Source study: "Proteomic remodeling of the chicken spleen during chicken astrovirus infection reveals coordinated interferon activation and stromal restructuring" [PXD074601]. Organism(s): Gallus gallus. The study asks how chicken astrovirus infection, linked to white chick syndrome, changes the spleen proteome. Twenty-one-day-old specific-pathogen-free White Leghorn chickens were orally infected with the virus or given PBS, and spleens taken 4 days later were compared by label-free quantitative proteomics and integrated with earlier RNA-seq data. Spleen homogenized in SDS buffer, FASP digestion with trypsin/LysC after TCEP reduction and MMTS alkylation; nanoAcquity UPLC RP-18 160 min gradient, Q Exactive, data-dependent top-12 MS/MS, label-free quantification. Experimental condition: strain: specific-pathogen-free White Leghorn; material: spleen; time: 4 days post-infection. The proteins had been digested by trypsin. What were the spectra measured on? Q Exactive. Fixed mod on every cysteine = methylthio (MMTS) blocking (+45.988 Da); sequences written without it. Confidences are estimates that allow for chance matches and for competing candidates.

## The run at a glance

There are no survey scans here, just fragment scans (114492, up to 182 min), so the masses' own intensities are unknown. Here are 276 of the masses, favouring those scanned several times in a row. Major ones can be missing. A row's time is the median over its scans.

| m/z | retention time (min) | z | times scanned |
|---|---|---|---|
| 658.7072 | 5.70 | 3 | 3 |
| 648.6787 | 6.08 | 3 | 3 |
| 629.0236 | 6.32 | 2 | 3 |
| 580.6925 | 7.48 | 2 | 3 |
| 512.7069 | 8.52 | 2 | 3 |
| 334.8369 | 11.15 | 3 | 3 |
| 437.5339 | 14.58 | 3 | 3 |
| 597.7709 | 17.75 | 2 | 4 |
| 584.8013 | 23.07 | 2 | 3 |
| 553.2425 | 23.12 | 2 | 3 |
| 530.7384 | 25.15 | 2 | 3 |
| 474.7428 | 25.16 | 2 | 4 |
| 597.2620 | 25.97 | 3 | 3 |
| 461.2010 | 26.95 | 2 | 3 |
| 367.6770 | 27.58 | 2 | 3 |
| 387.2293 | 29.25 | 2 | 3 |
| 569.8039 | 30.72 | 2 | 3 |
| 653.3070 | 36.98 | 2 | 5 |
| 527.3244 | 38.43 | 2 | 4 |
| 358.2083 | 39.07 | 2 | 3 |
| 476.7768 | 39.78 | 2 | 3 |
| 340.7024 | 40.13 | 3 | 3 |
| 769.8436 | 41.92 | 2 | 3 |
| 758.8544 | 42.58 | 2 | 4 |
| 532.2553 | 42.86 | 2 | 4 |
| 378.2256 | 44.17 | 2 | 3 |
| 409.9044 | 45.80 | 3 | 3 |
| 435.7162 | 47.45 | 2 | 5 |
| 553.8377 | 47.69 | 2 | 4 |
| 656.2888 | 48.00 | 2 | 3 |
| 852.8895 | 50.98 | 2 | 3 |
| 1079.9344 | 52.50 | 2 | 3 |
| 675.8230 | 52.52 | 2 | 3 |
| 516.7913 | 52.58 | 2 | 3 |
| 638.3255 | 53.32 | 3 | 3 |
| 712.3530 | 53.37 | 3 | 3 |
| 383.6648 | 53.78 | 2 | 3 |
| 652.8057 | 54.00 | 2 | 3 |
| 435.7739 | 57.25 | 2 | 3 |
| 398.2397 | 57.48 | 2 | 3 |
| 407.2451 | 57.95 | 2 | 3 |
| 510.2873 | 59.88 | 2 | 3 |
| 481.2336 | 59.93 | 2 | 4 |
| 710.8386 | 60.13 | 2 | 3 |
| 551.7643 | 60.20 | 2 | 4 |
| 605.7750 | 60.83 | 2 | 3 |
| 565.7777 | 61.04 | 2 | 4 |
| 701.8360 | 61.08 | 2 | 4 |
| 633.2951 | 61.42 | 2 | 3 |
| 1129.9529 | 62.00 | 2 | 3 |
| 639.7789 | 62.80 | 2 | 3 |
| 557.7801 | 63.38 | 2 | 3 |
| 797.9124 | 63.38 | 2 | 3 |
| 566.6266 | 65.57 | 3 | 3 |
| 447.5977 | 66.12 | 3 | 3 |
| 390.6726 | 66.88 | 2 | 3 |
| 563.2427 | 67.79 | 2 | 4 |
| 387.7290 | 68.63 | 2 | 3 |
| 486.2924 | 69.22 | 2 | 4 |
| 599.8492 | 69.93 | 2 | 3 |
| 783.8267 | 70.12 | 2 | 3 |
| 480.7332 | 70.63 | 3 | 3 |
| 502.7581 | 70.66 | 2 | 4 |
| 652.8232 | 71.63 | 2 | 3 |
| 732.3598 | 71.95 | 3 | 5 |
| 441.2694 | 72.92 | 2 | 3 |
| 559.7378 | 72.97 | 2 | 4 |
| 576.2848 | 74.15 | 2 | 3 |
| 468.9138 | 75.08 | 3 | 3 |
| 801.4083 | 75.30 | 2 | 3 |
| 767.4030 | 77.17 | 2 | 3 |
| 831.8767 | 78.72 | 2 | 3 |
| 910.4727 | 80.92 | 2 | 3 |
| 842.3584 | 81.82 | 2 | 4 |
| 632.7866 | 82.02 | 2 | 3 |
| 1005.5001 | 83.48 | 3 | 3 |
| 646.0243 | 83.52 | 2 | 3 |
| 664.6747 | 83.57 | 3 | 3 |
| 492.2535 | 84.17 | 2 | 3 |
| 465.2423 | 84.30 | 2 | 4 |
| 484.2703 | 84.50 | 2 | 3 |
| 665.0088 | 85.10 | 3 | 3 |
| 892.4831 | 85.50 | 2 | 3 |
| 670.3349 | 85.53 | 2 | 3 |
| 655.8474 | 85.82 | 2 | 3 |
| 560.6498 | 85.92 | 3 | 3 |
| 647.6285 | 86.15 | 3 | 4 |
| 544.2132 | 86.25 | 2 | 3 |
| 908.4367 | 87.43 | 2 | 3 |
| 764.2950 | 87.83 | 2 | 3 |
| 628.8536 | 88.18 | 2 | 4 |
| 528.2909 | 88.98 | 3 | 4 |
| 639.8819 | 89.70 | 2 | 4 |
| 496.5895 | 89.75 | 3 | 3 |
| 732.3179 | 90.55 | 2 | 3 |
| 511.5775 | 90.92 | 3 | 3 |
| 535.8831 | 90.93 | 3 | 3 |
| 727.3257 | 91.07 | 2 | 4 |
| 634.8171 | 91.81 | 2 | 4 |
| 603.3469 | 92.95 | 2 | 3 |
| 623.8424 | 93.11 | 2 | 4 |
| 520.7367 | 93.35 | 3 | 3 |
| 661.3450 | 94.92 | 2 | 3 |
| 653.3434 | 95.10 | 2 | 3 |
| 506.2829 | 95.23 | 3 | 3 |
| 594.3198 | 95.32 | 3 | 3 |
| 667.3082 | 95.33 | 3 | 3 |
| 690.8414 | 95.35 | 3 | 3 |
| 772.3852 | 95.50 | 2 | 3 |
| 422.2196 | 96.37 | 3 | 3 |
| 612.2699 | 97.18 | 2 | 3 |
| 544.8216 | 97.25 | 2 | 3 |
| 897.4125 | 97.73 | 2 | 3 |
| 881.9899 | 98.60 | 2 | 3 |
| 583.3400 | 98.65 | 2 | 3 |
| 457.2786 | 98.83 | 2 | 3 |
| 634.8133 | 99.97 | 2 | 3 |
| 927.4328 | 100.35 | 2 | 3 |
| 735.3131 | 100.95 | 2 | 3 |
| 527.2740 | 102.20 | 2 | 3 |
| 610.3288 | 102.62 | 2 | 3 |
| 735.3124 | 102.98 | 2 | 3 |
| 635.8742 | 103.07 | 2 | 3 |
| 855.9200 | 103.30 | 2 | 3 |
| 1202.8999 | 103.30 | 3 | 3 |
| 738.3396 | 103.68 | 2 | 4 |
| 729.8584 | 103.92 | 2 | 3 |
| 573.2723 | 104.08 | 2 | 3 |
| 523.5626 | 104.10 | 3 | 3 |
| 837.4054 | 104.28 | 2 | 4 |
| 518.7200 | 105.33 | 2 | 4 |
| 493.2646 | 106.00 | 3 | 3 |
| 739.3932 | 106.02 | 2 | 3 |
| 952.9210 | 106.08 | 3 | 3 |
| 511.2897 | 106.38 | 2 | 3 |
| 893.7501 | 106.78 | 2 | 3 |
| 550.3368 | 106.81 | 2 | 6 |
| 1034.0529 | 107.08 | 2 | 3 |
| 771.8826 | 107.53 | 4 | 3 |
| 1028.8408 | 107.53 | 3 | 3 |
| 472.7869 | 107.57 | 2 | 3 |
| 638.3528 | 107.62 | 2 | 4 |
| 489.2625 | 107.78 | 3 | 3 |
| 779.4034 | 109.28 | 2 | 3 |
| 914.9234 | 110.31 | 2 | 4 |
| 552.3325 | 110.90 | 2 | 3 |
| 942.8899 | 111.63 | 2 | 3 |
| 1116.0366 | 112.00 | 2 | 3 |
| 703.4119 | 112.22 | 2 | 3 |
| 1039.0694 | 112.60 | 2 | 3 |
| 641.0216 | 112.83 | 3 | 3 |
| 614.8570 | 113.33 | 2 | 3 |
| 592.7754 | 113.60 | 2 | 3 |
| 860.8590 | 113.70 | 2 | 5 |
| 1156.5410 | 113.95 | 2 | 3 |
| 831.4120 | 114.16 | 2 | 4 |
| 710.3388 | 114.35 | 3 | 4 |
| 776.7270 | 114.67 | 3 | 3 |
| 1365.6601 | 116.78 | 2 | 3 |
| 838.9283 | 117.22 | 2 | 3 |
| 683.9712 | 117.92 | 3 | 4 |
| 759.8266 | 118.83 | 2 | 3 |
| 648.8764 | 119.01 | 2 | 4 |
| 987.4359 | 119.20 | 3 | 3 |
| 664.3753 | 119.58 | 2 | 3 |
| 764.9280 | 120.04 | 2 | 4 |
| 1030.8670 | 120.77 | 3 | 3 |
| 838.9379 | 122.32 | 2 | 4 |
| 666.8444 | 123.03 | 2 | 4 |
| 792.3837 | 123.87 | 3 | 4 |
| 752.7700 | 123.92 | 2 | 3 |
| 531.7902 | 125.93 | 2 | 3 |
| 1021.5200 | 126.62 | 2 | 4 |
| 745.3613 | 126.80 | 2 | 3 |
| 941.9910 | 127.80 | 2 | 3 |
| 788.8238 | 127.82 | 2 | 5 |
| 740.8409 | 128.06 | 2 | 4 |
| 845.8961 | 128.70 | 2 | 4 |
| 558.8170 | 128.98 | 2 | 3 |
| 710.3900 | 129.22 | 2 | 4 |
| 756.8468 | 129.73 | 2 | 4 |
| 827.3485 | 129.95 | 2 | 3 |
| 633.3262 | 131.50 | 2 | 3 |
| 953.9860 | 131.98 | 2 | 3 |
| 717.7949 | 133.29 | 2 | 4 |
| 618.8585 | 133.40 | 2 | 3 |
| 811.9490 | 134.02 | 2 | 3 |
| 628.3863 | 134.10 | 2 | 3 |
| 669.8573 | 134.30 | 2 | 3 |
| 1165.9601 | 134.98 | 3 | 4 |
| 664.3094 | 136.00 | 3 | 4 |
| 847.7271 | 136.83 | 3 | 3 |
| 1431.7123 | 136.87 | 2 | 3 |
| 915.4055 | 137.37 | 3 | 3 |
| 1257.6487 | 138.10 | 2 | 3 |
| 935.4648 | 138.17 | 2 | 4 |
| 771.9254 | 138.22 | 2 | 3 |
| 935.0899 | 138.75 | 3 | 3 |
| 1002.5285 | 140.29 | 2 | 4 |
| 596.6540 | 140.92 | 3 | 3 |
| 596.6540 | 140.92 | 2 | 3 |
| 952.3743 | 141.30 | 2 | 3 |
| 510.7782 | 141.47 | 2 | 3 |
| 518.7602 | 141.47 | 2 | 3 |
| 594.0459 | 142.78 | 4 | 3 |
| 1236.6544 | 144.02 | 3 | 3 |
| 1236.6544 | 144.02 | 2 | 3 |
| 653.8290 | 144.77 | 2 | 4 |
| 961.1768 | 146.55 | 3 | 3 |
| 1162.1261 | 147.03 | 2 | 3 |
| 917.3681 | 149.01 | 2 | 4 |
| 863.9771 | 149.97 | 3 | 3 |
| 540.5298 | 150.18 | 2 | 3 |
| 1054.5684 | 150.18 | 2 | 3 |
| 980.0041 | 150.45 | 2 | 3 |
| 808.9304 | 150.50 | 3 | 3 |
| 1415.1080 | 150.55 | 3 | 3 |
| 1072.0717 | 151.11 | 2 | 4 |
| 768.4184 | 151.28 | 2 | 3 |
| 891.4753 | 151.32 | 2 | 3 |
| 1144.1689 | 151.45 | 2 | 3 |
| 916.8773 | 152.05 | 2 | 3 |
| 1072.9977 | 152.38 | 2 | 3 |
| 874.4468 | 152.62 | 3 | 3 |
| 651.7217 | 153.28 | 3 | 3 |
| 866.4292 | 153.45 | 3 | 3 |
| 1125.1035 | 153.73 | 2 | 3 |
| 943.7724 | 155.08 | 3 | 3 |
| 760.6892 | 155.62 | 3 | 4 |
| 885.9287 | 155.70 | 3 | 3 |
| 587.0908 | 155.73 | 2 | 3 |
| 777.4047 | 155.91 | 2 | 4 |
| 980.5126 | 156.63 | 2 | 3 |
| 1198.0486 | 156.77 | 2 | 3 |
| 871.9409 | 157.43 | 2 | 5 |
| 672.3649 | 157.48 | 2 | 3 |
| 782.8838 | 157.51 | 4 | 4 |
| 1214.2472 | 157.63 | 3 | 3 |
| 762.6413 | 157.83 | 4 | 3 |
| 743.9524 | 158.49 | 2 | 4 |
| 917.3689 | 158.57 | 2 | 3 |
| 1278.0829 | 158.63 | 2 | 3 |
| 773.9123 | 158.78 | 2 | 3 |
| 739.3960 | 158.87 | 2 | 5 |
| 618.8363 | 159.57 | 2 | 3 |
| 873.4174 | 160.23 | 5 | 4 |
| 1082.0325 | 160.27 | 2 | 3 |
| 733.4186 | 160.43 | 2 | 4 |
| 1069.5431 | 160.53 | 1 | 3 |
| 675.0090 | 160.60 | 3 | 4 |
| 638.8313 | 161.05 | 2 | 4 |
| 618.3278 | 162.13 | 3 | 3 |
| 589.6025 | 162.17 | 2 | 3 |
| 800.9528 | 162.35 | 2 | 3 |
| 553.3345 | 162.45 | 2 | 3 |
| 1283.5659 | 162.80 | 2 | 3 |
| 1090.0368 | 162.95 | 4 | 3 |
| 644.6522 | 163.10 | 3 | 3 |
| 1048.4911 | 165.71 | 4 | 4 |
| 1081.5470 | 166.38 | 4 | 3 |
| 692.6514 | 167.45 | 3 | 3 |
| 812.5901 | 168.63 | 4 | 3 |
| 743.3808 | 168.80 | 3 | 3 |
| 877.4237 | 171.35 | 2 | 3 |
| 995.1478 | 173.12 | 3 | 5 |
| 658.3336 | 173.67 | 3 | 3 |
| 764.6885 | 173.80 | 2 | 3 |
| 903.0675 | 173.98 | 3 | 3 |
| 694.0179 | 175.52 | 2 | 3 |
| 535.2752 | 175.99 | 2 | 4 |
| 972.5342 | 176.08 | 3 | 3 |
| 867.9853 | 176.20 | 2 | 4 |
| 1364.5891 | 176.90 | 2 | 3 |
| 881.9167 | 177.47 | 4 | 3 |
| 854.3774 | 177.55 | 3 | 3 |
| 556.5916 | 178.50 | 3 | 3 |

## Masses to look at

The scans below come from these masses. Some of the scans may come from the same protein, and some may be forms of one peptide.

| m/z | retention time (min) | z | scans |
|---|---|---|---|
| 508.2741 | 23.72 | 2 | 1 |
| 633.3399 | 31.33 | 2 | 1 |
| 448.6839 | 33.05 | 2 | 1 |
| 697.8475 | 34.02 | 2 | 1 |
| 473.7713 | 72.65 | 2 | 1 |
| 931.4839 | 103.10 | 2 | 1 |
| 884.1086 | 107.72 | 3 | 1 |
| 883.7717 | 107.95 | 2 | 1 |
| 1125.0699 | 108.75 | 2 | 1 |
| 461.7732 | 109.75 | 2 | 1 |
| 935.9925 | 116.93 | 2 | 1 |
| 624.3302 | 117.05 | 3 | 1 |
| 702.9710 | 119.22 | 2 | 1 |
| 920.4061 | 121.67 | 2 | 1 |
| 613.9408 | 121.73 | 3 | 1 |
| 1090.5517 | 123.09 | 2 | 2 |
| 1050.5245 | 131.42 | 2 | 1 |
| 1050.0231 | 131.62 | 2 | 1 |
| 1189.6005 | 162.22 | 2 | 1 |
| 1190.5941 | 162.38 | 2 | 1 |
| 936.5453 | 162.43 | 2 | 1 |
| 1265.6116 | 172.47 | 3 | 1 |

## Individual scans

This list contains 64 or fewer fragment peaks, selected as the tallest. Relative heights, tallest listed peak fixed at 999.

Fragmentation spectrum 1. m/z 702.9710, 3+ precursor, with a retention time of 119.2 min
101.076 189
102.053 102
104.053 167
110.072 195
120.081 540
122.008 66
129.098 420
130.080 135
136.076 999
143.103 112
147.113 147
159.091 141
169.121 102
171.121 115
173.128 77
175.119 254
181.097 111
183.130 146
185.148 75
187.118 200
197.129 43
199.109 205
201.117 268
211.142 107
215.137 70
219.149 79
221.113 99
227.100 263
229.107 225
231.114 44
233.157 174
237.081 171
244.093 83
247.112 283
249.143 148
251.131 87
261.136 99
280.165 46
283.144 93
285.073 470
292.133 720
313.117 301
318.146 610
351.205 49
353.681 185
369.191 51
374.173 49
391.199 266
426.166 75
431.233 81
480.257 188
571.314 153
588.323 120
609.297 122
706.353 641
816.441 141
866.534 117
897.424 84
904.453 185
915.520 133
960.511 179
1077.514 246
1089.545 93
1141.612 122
Proposed peptide: CYYFDYKEELPESAFR with an M+1 precursor
Probability correct: 85%
Close rivals: something unlisted (15%)
Protein: 26S proteasome non-ATPase regulatory subunit 8 (PSMD8, A0A8V0XY82)
Matched peaks: 136.08 Imm-Y, 706.35 y6, 120.08 Imm-F, 285.07 a2, 175.12 y1, 1077.51 y9, 480.26 y4, 353.68 y6^2+, 609.30 y5, 897.42 y14^2+, 426.17 internal YFD, 122.01 a1

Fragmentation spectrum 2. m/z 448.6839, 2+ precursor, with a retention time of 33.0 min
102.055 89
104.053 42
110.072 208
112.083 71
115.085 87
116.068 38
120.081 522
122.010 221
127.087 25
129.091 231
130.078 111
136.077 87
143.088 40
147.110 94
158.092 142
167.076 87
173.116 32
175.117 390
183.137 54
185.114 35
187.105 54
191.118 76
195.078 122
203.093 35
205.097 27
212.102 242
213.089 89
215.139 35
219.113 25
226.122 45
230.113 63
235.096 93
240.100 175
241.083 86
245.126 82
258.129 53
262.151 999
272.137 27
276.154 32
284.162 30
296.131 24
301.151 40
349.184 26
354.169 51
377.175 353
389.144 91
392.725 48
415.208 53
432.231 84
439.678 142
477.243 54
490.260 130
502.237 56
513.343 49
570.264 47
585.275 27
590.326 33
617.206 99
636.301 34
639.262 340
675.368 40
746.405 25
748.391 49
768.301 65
Proposed peptide: QECLDSR
Probability correct: 99%
Close rivals: -
Protein: Proteasome subunit alpha type-1 (PSMA1, O42265)
Matched peaks: 262.15 y2, 175.12 y1, 377.18 y3, 639.26 y5, 240.10 b2-H2O, 439.68 precursor-H2O^2+, 158.09 y1-NH3, 490.26 y4, 617.21 b5-H2O, 102.06 Imm-E, 241.08 b2-NH3, 245.13 y2-NH3, 768.30 y6, 230.11 a2

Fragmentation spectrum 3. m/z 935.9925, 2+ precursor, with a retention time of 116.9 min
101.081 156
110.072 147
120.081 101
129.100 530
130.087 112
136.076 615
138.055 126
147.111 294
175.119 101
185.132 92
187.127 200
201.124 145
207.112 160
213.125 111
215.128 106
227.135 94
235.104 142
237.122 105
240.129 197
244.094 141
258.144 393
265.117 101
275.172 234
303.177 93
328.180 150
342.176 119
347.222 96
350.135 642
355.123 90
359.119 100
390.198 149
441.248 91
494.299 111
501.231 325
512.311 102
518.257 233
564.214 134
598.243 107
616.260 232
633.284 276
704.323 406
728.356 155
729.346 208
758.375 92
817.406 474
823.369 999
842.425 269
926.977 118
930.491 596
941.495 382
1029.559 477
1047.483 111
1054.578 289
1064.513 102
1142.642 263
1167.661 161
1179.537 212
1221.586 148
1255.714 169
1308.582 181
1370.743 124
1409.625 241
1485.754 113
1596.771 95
Proposed peptide: KEQDDLLVLLADQDQK
Probability correct: 99%
Close rivals: -
Protein: General vesicular transport factor p115 (USO1, A0A8V0XD01)
Matched peaks: 930.49 y8, 1029.56 y9, 817.41 y7, 704.32 y6, 258.14 b2, 941.50 b8, 501.23 b4, 147.11 y1, 1054.58 b9, 633.28 y5, 842.43 b7, 1142.64 y10, 275.17 y2, 518.26 y4, 616.26 b5, 729.35 b6, 1255.71 y11, 1167.66 b10, 390.20 y3, 244.09 internal QD, 1370.74 y12, 926.98 precursor-H2O^2+, 130.09 y1-NH3, 598.24 b5-H2O, 359.12 internal QDD
Another precursor seems to contribute: YADLTEDQLPTCESLK, charge 2, m/z 936.42; its peaks: 350.14 b3, 823.37 y7, 1064.51 y9, 1179.54 y10, 1308.58 y11, 1409.63 y12

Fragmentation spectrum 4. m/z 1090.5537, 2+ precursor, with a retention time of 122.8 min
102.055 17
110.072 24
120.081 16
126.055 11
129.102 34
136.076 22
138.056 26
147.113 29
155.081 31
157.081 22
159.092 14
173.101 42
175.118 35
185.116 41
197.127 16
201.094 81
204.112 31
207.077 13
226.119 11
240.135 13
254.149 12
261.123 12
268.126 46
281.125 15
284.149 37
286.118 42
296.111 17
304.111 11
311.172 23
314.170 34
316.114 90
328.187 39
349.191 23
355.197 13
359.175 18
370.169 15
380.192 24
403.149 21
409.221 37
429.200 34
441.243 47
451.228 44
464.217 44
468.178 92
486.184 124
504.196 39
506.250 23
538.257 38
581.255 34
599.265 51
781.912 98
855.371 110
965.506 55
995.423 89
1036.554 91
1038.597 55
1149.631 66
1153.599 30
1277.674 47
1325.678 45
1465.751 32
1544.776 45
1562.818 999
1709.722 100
Proposed peptide: AEDSTIPSTQLASQVIEYAR with an M+1 precursor
Probability correct: 99%
Close rivals: -
Protein: 26S proteasome non-ATPase regulatory subunit 8 (PSMD8, A0A8V0XY82)
Matched peaks: 1562.82 y14, 486.18 b5-H2O, 781.91 y14^2+, 1036.55 y9, 316.11 b3, 1149.63 y10, 965.51 y8, 599.27 b6-H2O, 1277.67 y11, 504.20 b5, 538.26 y4, 409.22 y3, 175.12 y1, 1465.75 y13, 136.08 Imm-Y, 403.15 b4, 102.06 Imm-E, 304.11 internal DST

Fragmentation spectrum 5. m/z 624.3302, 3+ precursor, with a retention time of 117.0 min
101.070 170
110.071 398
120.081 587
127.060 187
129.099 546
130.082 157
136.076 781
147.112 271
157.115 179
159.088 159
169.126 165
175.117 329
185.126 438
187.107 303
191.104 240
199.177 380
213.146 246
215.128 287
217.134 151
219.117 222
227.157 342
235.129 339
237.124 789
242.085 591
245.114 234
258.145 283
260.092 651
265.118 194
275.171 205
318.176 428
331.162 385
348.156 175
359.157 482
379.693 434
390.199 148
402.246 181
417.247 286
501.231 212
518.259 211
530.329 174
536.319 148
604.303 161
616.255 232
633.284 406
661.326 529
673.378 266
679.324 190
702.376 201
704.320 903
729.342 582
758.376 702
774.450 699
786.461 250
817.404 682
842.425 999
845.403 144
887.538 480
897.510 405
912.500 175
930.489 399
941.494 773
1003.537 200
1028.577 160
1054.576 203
The same neutral mass as scan 3, in a different charge state and at about the same time. Recurring here: scan 3's y1, y2, y3, y4, y5, y6, y7 and y8.
Proposed peptide: KEQDDLLVLLADQDQK
Probability correct: 99%
Close rivals: -
Protein: General vesicular transport factor p115 (USO1, A0A8V0XD01)
Matched peaks: 842.43 b7, 704.32 y6, 941.49 b8, 817.40 y7, 729.34 b6, 633.28 y5, 930.49 y8, 258.15 b2, 147.11 y1, 616.26 b5, 501.23 b4, 518.26 y4, 275.17 y2, 1054.58 b9, 101.07 Imm-Q, 390.20 y3

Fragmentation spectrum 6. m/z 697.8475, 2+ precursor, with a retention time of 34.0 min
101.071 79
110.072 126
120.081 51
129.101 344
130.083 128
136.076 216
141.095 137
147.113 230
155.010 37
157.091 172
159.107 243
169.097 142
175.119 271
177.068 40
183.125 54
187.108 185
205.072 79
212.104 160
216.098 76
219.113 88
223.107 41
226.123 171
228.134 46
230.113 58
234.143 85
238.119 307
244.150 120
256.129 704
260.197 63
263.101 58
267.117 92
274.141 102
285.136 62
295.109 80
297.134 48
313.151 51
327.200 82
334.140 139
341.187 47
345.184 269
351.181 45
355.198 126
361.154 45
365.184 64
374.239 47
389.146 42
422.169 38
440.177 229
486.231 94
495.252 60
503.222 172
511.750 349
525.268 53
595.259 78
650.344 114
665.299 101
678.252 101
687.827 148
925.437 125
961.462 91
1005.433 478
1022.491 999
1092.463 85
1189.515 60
Proposed peptide: VSSVPNTSQNYAK
Probability correct: 90%
Close rivals: -
Protein: Abraxas 2, BRISC complex subunit (ABRAXAS2, A0A8V0XE37)
Matched peaks: 1022.49 y9, 256.13 b3-H2O, 511.75 y9^2+, 129.10 y1-H2O, 147.11 y1, 136.08 Imm-Y, 187.11 b2, 169.10 b2-H2O, 355.20 b4-H2O, 925.44 y8, 274.14 b3, 101.07 Imm-Q, 495.25 y4, 313.15 internal PNT

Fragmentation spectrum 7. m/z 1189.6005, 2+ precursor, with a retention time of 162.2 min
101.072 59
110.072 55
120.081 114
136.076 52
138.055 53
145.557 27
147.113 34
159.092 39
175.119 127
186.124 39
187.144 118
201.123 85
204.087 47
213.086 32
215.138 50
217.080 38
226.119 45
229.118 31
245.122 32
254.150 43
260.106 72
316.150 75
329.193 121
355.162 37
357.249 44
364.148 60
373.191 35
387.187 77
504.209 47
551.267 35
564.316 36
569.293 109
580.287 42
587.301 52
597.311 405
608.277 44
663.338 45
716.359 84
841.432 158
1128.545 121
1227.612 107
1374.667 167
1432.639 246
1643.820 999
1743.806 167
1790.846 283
Proposed peptide: TDVASLFPATFVTADMIPGNPGR with an M+1 precursor
Probability correct: 99%
Close rivals: -
Protein: Ceruloplasmin (HEPH, A0A8V0YZM3)
Matched peaks: 1643.82 y16, 597.31 y6, 1374.67 y13, 841.43 y8, 175.12 y1, 1128.55 y11, 329.19 y3, 120.08 Imm-F, 569.29 b6-H2O, 1227.61 y12, 201.12 internal SL, 716.36 b7-H2O, 387.19 b4, 316.15 b3, 587.30 b6, 580.29 y6-NH3, 217.08 b2

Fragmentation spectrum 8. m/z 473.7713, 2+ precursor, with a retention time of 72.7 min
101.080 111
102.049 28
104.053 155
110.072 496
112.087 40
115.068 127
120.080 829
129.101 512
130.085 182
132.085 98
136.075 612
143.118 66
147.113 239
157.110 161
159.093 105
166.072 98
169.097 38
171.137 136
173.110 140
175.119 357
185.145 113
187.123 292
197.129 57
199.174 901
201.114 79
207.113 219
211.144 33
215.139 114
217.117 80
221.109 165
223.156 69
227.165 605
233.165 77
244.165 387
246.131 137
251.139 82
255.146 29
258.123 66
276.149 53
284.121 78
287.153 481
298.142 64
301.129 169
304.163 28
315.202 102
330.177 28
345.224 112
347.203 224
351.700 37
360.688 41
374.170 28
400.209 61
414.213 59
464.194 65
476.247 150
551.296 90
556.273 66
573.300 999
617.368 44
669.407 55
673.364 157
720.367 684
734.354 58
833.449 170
Proposed peptide: ILFPEATR
Probability correct: 99%
Close rivals: -
Protein: 26S proteasome non-ATPase regulatory subunit 8 (PSMD8, A0A8V0XY82)
Matched peaks: 573.30 y5, 120.08 Imm-F, 720.37 y6, 287.15 y5^2+, 175.12 y1, 347.20 y3, 833.45 y7, 157.11 y1-H2O, 476.25 y4, 556.27 y5-NH3, 298.14 internal PEA, 360.69 y6^2+, 112.09 Imm-R-NH3, 374.17 internal FPE, 330.18 y3-NH3

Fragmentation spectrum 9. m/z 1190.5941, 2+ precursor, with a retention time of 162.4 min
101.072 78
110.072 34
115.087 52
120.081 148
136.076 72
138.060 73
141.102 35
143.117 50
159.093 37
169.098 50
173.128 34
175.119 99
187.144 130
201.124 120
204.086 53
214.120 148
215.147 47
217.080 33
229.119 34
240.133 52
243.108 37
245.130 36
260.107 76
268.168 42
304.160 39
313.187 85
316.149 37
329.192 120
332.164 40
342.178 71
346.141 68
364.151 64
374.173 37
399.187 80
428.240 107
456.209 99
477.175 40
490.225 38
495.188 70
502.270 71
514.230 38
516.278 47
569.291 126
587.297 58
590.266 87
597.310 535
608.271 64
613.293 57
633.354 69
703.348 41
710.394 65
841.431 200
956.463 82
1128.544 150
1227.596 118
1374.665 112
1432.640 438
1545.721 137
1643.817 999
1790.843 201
Proposed peptide: TDVASLFPATFVTADMIPGNPGR with an M+3 precursor
Probability correct: 90%
Close rivals: -
Protein: Ceruloplasmin (HEPH, A0A8V0YZM3)
Matched peaks: 1643.82 y16, 597.31 y6, 841.43 y8, 1128.54 y11, 120.08 Imm-F, 569.29 b6-H2O, 201.12 internal SL, 329.19 y3, 1227.60 y12, 1374.67 y13, 456.21 b5-H2O, 175.12 y1, 956.46 y9, 710.39 y7, 587.30 b6, 169.10 internal PA, 516.28 internal PATFV, 316.15 b3, 245.13 internal MI, 141.10 internal PA-CO, 173.13 internal SL-CO, 217.08 b2

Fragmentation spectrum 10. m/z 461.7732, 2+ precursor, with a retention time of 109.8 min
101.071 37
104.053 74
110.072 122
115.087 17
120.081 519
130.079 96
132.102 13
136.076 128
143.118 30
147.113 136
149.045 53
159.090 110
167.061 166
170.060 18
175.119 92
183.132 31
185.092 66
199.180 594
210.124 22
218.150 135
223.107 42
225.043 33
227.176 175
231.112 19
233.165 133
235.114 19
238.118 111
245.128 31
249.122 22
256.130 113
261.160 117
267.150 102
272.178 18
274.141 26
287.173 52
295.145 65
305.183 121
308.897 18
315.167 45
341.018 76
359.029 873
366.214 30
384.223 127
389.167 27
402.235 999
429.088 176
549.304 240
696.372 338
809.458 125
Proposed peptide: ILFFPSAK
Probability correct: 99%
Close rivals: -
Protein: 26S proteasome non-ATPase regulatory subunit 8 (PSMD8, A0A8V0XY82)
Matched peaks: 402.24 y4, 199.18 a2, 120.08 Imm-F, 696.37 y6, 549.30 y5, 227.18 b2, 147.11 y1, 218.15 y2, 233.17 internal LF-CO, 384.22 y4-H2O, 809.46 y7, 305.18 y3, 261.16 internal LF, 256.13 internal PSA, 238.12 internal PSA-H2O, 267.15 internal FF-CO, 185.09 internal PS, 295.15 internal FF, 287.17 y3-H2O, 245.13 internal FP

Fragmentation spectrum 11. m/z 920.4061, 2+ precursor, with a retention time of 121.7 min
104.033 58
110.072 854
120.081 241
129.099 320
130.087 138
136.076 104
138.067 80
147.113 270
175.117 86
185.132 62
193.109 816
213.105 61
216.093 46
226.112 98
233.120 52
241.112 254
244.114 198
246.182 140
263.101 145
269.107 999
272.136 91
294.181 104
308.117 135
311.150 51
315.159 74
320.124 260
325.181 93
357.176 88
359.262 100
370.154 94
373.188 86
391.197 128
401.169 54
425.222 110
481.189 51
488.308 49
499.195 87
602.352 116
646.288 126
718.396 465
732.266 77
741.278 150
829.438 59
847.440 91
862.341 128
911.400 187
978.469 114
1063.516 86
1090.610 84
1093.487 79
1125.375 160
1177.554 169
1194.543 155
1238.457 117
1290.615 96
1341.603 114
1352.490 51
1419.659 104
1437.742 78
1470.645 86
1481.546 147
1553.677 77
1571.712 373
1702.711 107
Proposed peptide: HMTEFTDCNLNELVK
Probability correct: 99%
Close rivals: -
Protein: Proteasome subunit alpha type-1 (PSMA1, O42265)
Matched peaks: 269.11 b2, 110.07 Imm-H, 1571.71 y13, 147.11 y1, 241.11 a2, 120.08 Imm-F, 911.40 precursor-H2O^2+, 1125.38 b9, 1194.54 y10, 741.28 b12^2+, 1481.55 b12, 246.18 y2, 130.09 y1-NH3, 862.34 b7, 1238.46 b10, 602.35 y5, 1341.60 y11, 978.47 y8, 359.26 y3, 370.15 b3, 357.18 internal LNE, 499.20 b4, 1470.65 y12, 1093.49 y9, 732.27 b12-H2O^2+, 1553.68 y13-H2O, 481.19 b4-H2O, 1352.49 b11, 488.31 y4
Another precursor seems to contribute: FDGVELNTDEPPMVFK, charge 2, m/z 919.44; its peaks: 263.10 b2, 294.18 y2, 320.12 b3, 718.40 y6, 847.44 y7, 1063.52 y9, 1177.55 y10

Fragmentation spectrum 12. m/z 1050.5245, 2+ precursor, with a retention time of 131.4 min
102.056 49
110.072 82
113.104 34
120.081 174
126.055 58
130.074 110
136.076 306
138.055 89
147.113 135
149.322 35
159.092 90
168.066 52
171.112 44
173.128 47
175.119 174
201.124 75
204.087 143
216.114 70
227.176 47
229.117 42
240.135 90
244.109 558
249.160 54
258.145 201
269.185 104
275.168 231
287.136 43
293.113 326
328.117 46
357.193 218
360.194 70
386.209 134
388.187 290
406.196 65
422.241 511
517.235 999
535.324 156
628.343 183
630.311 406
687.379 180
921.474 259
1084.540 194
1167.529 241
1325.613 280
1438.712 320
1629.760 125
Proposed peptide: GWILGPNNYYSFGVQQQK with an M+1 precursor
Probability correct: 90%
Close rivals: -
Protein: 26S proteasome non-ATPase regulatory subunit 8 (PSMD8, A0A8V0XY82)
Matched peaks: 244.11 b2, 136.08 Imm-Y, 921.47 y8, 275.17 y2, 357.19 b3, 258.15 y2-NH3, 1084.54 y9, 687.38 y6, 120.08 Imm-F, 147.11 y1, 386.21 y3-NH3, 1629.76 y14, 159.09 Imm-W, 216.11 a2

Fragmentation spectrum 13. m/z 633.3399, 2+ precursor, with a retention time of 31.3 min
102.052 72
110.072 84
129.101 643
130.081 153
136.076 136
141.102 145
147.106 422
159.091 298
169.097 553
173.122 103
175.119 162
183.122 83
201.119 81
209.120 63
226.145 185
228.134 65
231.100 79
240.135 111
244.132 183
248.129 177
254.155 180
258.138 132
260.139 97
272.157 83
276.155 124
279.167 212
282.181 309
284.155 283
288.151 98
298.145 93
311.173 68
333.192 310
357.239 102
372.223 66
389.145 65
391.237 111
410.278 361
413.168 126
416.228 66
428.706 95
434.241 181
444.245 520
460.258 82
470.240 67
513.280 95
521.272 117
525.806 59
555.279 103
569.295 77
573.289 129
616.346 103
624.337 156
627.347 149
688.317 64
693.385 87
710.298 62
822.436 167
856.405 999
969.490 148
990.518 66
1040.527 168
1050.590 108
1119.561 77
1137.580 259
Proposed peptide: KPALPADEPAEK
Probability correct: 99%
Close rivals: -
Protein: Proteasome subunit alpha type-1 (PSMA1, O42265)
Matched peaks: 856.41 y8, 129.10 y1-H2O, 444.25 y4, 410.28 b4, 282.18 internal PAL, 1137.58 y11, 1040.53 y10, 822.44 b8, 624.34 precursor-H2O^2+, 969.49 y9, 573.29 y5, 413.17 internal PADE, 276.16 y2, 555.28 y5-H2O, 428.71 y8^2+, 569.30 y11^2+, 1119.56 b11, 990.52 b10, 688.32 y6

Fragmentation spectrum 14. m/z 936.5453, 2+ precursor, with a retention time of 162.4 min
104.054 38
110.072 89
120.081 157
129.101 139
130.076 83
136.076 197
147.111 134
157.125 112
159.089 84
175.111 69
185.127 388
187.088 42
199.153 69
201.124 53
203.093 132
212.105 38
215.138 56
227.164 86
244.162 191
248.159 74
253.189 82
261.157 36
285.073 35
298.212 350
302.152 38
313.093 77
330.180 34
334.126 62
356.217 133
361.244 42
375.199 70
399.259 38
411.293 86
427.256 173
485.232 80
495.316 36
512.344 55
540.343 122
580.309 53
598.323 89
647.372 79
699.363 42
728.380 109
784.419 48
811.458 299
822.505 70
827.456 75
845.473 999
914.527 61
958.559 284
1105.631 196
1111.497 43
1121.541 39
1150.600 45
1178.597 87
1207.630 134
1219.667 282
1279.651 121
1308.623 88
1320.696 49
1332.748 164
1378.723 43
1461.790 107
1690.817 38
Proposed peptide: LALLELNFLPTGGTALTK
Probability correct: 99%
Close rivals: -
Protein: 26S proteasome non-ATPase regulatory subunit 8 (PSMD8, A0A8V0XY82)
Matched peaks: 845.47 y9, 185.13 b2, 298.21 b3, 958.56 y10, 1219.67 y12, 1105.63 y11, 427.26 internal ALLE, 1332.75 y13, 120.08 Imm-F, 129.10 y1-H2O, 147.11 y1, 356.22 internal LLE, 540.34 b5, 1461.79 y14, 411.29 b4, 485.23 internal PTGGTA, 647.37 y7, 827.46 y9-H2O, 248.16 y2, 914.53 b8, 215.14 internal LT, 512.34 a5, 361.24 y3

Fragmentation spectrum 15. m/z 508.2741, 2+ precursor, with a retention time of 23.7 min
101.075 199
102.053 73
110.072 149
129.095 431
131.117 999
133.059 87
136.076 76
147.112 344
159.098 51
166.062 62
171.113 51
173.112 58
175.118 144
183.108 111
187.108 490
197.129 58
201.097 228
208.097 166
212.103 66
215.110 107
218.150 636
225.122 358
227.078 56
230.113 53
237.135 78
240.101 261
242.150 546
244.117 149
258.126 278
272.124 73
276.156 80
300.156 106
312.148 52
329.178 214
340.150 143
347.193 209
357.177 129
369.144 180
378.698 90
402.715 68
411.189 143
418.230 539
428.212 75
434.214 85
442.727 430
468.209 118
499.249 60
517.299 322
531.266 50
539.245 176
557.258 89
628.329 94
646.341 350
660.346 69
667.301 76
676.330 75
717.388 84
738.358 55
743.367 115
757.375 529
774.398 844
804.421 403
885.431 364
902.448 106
Proposed peptide: LQQEVAEAK
Probability correct: 99%
Close rivals: -
Protein: General vesicular transport factor p115 (USO1, A0A8V0XD01)
Matched peaks: 774.40 y7, 218.15 y2, 242.15 b2, 418.23 y4, 757.38 y7-NH3, 442.73 y8-H2O^2+, 885.43 y8-NH3, 225.12 b2-NH3, 646.34 y6, 147.11 y1, 517.30 y5, 329.18 y3-H2O, 347.19 y3, 357.18 internal QEV, 300.16 internal EVA, 628.33 y6-H2O, 378.70 y7-H2O^2+, 428.21 internal QEVA, 272.12 internal AEA, 499.25 b4, 171.11 internal VA

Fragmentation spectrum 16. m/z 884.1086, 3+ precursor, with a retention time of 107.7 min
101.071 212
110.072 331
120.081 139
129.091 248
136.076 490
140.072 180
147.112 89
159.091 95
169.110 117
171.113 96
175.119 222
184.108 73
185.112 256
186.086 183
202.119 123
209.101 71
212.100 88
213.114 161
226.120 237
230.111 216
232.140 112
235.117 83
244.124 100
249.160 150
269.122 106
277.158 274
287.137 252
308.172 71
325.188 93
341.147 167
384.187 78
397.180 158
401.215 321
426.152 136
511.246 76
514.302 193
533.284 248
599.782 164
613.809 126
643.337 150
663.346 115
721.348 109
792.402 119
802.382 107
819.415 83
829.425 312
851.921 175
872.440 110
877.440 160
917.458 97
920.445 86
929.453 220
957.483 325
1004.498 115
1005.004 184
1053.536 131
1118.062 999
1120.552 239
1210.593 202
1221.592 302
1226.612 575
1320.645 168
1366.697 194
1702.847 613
Proposed peptide: QTGQPQVAHPGDIVTYQWEIPER with an M+1 precursor
Probability correct: 99%
Close rivals: -
Protein: Ceruloplasmin (HEPH, A0A8V0YZM3)
Matched peaks: 1118.06 y19^2+, 1702.85 y14, 136.08 Imm-Y, 110.07 Imm-H, 957.48 y7, 401.22 y3, 829.43 y6, 1221.59 y9, 287.14 b3, 533.28 internal PQVAH, 1120.55 y8, 226.12 internal QP, 175.12 y1, 929.45 b9-H2O, 230.11 b2, 101.07 a1, 1210.59 y21^2+, 514.30 y4, 186.09 internal GQ, 851.92 y14^2+, 1320.65 y10, 599.78 b12-H2O^2+, 397.18 b4-H2O, 643.34 y5, 202.12 a2, 792.40 b8-H2O, 269.12 b3-H2O, 171.11 internal VA, 159.09 Imm-W, 325.19 internal PQV, 212.10 b2-H2O, 920.45 y15^2+, 384.19 y3-NH3, 308.17 internal VAH

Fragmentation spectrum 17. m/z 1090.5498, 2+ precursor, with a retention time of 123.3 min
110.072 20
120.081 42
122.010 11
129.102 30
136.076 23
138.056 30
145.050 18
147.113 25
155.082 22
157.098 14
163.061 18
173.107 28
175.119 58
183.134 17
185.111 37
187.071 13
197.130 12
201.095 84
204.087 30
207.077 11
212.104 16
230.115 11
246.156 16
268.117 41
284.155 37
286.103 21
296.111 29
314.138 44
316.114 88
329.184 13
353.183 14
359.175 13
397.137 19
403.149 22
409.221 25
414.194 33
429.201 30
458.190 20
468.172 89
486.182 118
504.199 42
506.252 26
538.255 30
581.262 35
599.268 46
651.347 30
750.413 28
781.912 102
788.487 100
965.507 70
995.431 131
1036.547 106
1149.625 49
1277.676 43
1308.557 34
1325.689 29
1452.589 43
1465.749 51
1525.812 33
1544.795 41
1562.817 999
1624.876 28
Proposed peptide: AEDSTIPSTQLASQVIEYAR with an M+1 precursor
Probability correct: 99%
Close rivals: -
Protein: 26S proteasome non-ATPase regulatory subunit 8 (PSMD8, A0A8V0XY82)
Matched peaks: 1562.82 y14, 486.18 b5-H2O, 1036.55 y9, 781.91 y14^2+, 316.11 b3, 965.51 y8, 175.12 y1, 1465.75 y13, 1149.63 y10, 599.27 b6-H2O, 1277.68 y11, 504.20 b5, 1544.80 y14-H2O, 651.35 y5, 538.26 y4, 750.41 y6, 409.22 y3, 136.08 Imm-Y, 403.15 b4, 246.16 y2, 212.10 internal TQ-H2O, 230.12 internal TQ

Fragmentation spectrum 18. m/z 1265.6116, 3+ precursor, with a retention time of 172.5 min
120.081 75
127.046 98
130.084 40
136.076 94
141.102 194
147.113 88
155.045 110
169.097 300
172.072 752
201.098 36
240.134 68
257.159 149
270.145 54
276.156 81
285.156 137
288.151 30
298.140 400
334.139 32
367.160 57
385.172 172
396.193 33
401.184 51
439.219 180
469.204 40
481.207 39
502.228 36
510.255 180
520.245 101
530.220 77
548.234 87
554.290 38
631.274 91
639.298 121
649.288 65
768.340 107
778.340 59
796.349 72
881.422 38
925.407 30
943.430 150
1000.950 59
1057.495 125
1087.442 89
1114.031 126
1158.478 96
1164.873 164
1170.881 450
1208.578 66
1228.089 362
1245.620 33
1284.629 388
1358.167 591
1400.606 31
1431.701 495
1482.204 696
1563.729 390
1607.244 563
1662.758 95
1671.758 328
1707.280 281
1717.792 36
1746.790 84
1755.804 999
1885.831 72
Proposed peptide: GNIPAESYTFFIDILLDTIRDEIAGCIEEAYEK
Probability correct: 99%
Close rivals: -
Protein: 26S proteasome non-ATPase regulatory subunit 8 (PSMD8, A0A8V0XY82)
Matched peaks: 172.07 b2, 1482.20 y25^2+, 1358.17 y23^2+, 1431.70 y24^2+, 298.14 internal PAE, 1284.63 y22^2+, 1228.09 y21^2+, 169.10 internal PA, 141.10 internal PA-CO, 510.26 y4, 439.22 y3, 385.17 internal PAES, 943.43 y16^2+, 257.16 a3, 285.16 b3, 1114.03 y19^2+, 1057.50 y18^2+, 639.30 y5, 155.05 b2-NH3, 768.34 y6, 1158.48 y10, 136.08 Imm-Y, 1087.44 y9, 147.11 y1, 548.23 internal PAESY, 276.16 y2, 120.08 Imm-F, 1000.95 y17^2+, 130.08 y1-NH3, 881.42 y7, 396.19 internal TFF, 1400.61 y12

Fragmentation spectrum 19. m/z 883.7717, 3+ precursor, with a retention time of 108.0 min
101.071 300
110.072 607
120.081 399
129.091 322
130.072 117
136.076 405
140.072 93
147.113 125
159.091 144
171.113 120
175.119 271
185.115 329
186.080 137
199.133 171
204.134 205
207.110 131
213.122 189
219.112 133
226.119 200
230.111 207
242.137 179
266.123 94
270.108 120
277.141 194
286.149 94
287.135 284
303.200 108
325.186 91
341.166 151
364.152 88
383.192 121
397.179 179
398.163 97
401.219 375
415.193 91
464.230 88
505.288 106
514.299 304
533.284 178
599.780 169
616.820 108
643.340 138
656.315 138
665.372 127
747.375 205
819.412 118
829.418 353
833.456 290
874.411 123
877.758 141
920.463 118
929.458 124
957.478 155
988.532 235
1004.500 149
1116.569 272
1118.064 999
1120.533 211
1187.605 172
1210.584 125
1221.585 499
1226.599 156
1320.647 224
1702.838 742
Proposed peptide: QTGQPQVAHPGDIVTYQWEIPER
Probability correct: 99%
Close rivals: -
Protein: Ceruloplasmin (HEPH, A0A8V0YZM3)
Matched peaks: 1118.06 y19^2+, 1702.84 y14, 110.07 Imm-H, 1221.59 y9, 136.08 Imm-Y, 401.22 y3, 829.42 y6, 514.30 y4, 101.07 a1, 287.14 b3, 175.12 y1, 1320.65 y10, 1120.53 y8, 230.11 b2, 226.12 internal QP, 397.18 b4-H2O, 533.28 internal PQVAH, 599.78 b12-H2O^2+, 957.48 y7, 159.09 Imm-W, 877.76 precursor-H2O^3+, 656.32 b13-H2O^2+, 643.34 y5, 1210.58 y21^2+, 929.46 b9-H2O, 383.19 internal PGDI, 171.11 internal VA, 270.11 b3-NH3, 920.46 y15^2+, 398.16 b4-NH3, 286.15 y2-H2O, 415.19 b4, 325.19 internal PQV

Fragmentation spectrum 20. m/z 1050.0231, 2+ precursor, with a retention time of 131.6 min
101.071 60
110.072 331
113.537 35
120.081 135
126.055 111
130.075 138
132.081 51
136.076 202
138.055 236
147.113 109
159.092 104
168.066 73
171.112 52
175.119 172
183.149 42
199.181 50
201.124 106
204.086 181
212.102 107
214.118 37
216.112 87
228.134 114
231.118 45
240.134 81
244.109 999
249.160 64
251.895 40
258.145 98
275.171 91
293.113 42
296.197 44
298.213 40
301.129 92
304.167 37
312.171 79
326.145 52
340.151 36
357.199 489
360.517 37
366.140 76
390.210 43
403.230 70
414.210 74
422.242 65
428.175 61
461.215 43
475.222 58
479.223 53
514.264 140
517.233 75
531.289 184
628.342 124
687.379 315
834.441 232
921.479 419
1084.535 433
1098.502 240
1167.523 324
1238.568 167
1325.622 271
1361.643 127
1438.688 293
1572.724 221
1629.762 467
Proposed peptide: GWILGPNNYYSFGVQQQK
Probability correct: 99%
Close rivals: -
Protein: 26S proteasome non-ATPase regulatory subunit 8 (PSMD8, A0A8V0XY82)
Matched peaks: 244.11 b2, 1629.76 y14, 1084.54 y9, 921.48 y8, 687.38 y6, 834.44 y7, 1572.72 y13, 136.08 Imm-Y, 531.29 y4, 514.26 y4-NH3, 120.08 Imm-F, 1361.64 y11, 228.13 internal VQ, 147.11 y1, 212.10 internal PN, 159.09 Imm-W, 258.15 y2-NH3, 275.17 y2, 216.11 a2, 403.23 y3, 101.07 Imm-Q, 326.15 internal PNN, 171.11 internal LG, 304.17 internal FGV

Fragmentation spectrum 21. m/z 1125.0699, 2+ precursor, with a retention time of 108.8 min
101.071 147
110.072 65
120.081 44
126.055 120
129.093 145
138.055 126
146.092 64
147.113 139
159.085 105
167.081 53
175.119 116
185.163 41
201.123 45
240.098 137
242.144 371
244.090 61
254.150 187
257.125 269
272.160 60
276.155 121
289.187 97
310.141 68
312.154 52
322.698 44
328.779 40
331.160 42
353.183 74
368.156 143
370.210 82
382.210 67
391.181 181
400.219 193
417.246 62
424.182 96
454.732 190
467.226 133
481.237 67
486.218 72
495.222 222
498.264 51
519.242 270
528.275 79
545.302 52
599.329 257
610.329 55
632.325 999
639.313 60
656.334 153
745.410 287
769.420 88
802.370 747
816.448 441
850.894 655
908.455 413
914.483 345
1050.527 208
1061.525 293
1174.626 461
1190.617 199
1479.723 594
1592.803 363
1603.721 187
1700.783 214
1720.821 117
Proposed peptide: ASLQQQLDSSSSTVAILQDEK with an M+1 precursor
Probability correct: 99%
Close rivals: -
Protein: General vesicular transport factor p115 (USO1, A0A8V0XD01)
Matched peaks: 632.33 y5, 1479.72 y14, 816.45 y7, 1592.80 y15, 745.41 y6, 519.24 y4, 1190.62 y11, 400.22 b4, 254.15 b3-H2O, 391.18 y3, 656.33 b6, 101.07 Imm-Q, 147.11 y1, 276.16 y2, 769.42 b7, 370.21 internal LQQ, 528.28 b5, 486.22 internal LQDE, 382.21 b4-H2O, 272.16 b3, 639.31 b6-NH3, 498.26 internal LQQQ

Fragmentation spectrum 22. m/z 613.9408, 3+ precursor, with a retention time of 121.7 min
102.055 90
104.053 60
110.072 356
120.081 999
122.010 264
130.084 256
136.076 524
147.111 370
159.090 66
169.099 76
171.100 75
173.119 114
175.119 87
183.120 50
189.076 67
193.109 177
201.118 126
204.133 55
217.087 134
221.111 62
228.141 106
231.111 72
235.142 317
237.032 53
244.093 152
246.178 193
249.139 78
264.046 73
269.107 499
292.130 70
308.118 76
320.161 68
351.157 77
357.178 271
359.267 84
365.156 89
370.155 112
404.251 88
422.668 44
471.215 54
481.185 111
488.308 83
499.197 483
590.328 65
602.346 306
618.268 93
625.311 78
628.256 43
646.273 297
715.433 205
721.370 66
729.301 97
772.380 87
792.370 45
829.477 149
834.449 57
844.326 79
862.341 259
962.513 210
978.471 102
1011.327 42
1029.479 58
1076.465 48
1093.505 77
The same neutral mass as scan 11, in a different charge state and at about the same time. Recurring here: that scan's b7, y1, y2, y3, y4, y5, y8 and y9.
Proposed peptide: HMTEFTDCNLNELVK
Probability correct: 99%
Close rivals: -
Protein: Proteasome subunit alpha type-1 (PSMA1, O42265)
Matched peaks: 120.08 Imm-F, 269.11 b2, 499.20 b4, 147.11 y1, 110.07 Imm-H, 602.35 y5, 646.27 b5, 357.18 internal LNE, 862.34 b7, 715.43 y6, 246.18 y2, 244.09 internal NE, 829.48 y7, 370.16 b3, 481.19 b4-H2O, 978.47 y8, 729.30 b6-H2O, 618.27 a5, 102.06 Imm-E, 365.16 b6-H2O^2+, 359.27 y3, 488.31 y4, 844.33 b7-H2O, 1093.51 y9, 264.05 internal CN, 104.05 Imm-M, 1076.47 y9-NH3, 422.67 b7-H2O^2+, 628.26 b5-H2O, 1011.33 b8

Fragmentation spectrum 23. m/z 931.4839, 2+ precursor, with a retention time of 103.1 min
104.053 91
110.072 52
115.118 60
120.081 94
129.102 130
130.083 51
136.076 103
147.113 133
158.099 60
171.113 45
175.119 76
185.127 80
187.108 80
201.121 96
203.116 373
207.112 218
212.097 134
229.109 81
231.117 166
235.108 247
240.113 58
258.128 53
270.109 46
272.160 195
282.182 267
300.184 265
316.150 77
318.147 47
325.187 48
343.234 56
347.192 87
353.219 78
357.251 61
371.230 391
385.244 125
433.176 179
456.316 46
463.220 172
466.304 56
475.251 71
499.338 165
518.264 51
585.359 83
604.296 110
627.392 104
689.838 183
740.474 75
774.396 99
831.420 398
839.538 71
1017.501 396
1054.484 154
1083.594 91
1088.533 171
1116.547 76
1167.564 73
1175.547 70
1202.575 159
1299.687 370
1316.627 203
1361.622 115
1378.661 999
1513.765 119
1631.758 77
Proposed peptide: VSLAIPNLGNTSQQEYK
Probability correct: 90%
Close rivals: -
Protein: Abraxas 2, BRISC complex subunit (ABRAXAS2, A0A8V0XE37)
Matched peaks: 1378.66 y12, 371.23 b4, 282.18 b3-H2O, 272.16 internal SLA, 689.84 y12^2+, 1054.48 y9, 147.11 y1, 129.10 y1-H2O, 385.24 internal SLAI, 1361.62 y12-NH3, 136.08 Imm-Y, 187.11 b2, 353.22 b4-H2O, 1167.56 y10, 466.30 b5-H2O, 343.23 a4, 325.19 internal IPN
Another precursor seems to contribute: MVSDINNAWGGLEQAEK, charge 2, m/z 931.44; its peaks: 231.12 b2, 318.15 b3, 347.19 y3, 433.18 b4, 475.25 y4, 604.30 y5, 774.40 y7, 831.42 y8, 1017.50 y9, 1088.53 y10, 1202.58 y11, 1316.63 y12, 1631.76 y15

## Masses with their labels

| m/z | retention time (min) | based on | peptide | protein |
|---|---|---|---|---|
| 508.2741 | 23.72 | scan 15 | LQQEVAEAK | USO1 |
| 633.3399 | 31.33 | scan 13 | KPALPADEPAEK | PSMA1 |
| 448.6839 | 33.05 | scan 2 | QECLDSR | PSMA1 |
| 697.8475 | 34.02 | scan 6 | VSSVPNTSQNYAK | ABRAXAS2 |
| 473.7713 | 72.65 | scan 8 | ILFPEATR | PSMD8 |
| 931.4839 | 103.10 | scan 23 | VSLAIPNLGNTSQQEYK | ABRAXAS2 |
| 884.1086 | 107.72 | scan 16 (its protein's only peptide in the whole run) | QTGQPQVAHPGDIVTYQWEIPER with an M+1 precursor | HEPH (rests on one peptide) |
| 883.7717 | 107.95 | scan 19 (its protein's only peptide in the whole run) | QTGQPQVAHPGDIVTYQWEIPER | HEPH (rests on one peptide) |
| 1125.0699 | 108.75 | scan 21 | ASLQQQLDSSSSTVAILQDEK with an M+1 precursor | USO1 |
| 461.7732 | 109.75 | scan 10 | ILFFPSAK | PSMD8 |
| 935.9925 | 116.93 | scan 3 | KEQDDLLVLLADQDQK | USO1 |
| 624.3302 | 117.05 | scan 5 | KEQDDLLVLLADQDQK | USO1 |
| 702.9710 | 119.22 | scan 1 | CYYFDYKEELPESAFR with an M+1 precursor | PSMD8 |
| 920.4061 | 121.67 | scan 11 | HMTEFTDCNLNELVK | PSMA1 |
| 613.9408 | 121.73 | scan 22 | HMTEFTDCNLNELVK | PSMA1 |
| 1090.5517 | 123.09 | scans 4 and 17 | AEDSTIPSTQLASQVIEYAR with an M+1 precursor | PSMD8 |
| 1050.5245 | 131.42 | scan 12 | GWILGPNNYYSFGVQQQK with an M+1 precursor | PSMD8 |
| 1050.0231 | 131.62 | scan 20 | GWILGPNNYYSFGVQQQK | PSMD8 |
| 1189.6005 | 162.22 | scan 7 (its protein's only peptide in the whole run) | TDVASLFPATFVTADMIPGNPGR with an M+1 precursor | HEPH (rests on one peptide) |
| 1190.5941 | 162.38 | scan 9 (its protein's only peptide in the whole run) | TDVASLFPATFVTADMIPGNPGR with an M+3 precursor | HEPH (rests on one peptide) |
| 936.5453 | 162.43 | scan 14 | LALLELNFLPTGGTALTK | PSMD8 |
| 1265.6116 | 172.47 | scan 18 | GNIPAESYTFFIDILLDTIRDEIAGCIEEAYEK | PSMD8 |

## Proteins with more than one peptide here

- Scans 1, 4, 8, 10, 12, 14, 17, 18 and 20: 7 peptides of 26S proteasome non-ATPase regulatory subunit 8 (PSMD8, A0A8V0XY82). These scans cover residues 48-65, 100-115, 176-224 and 234-271 of its 277 residues.
- Scans 2, 11, 13 and 22: 3 peptides of Proteasome subunit alpha type-1 (PSMA1, O42265). These scans cover residues 89-95, 174-188 and 242-253 of its 260 residues.
- Scans 3, 5, 15 and 21: 3 peptides of General vesicular transport factor p115 (USO1, A0A8V0XD01). These scans cover residues 877-897 and 900-924 of its 963 residues.
- Scans 6 and 23: 2 peptides of Abraxas 2, BRISC complex subunit (ABRAXAS2, A0A8V0XE37). These scans cover residues 207-236 of its 463 residues.
- Scans 7, 9, 16 and 19: 2 peptides of Ceruloplasmin (HEPH, A0A8V0YZM3). These scans cover residues 331-353 and 856-878 of its 1169 residues.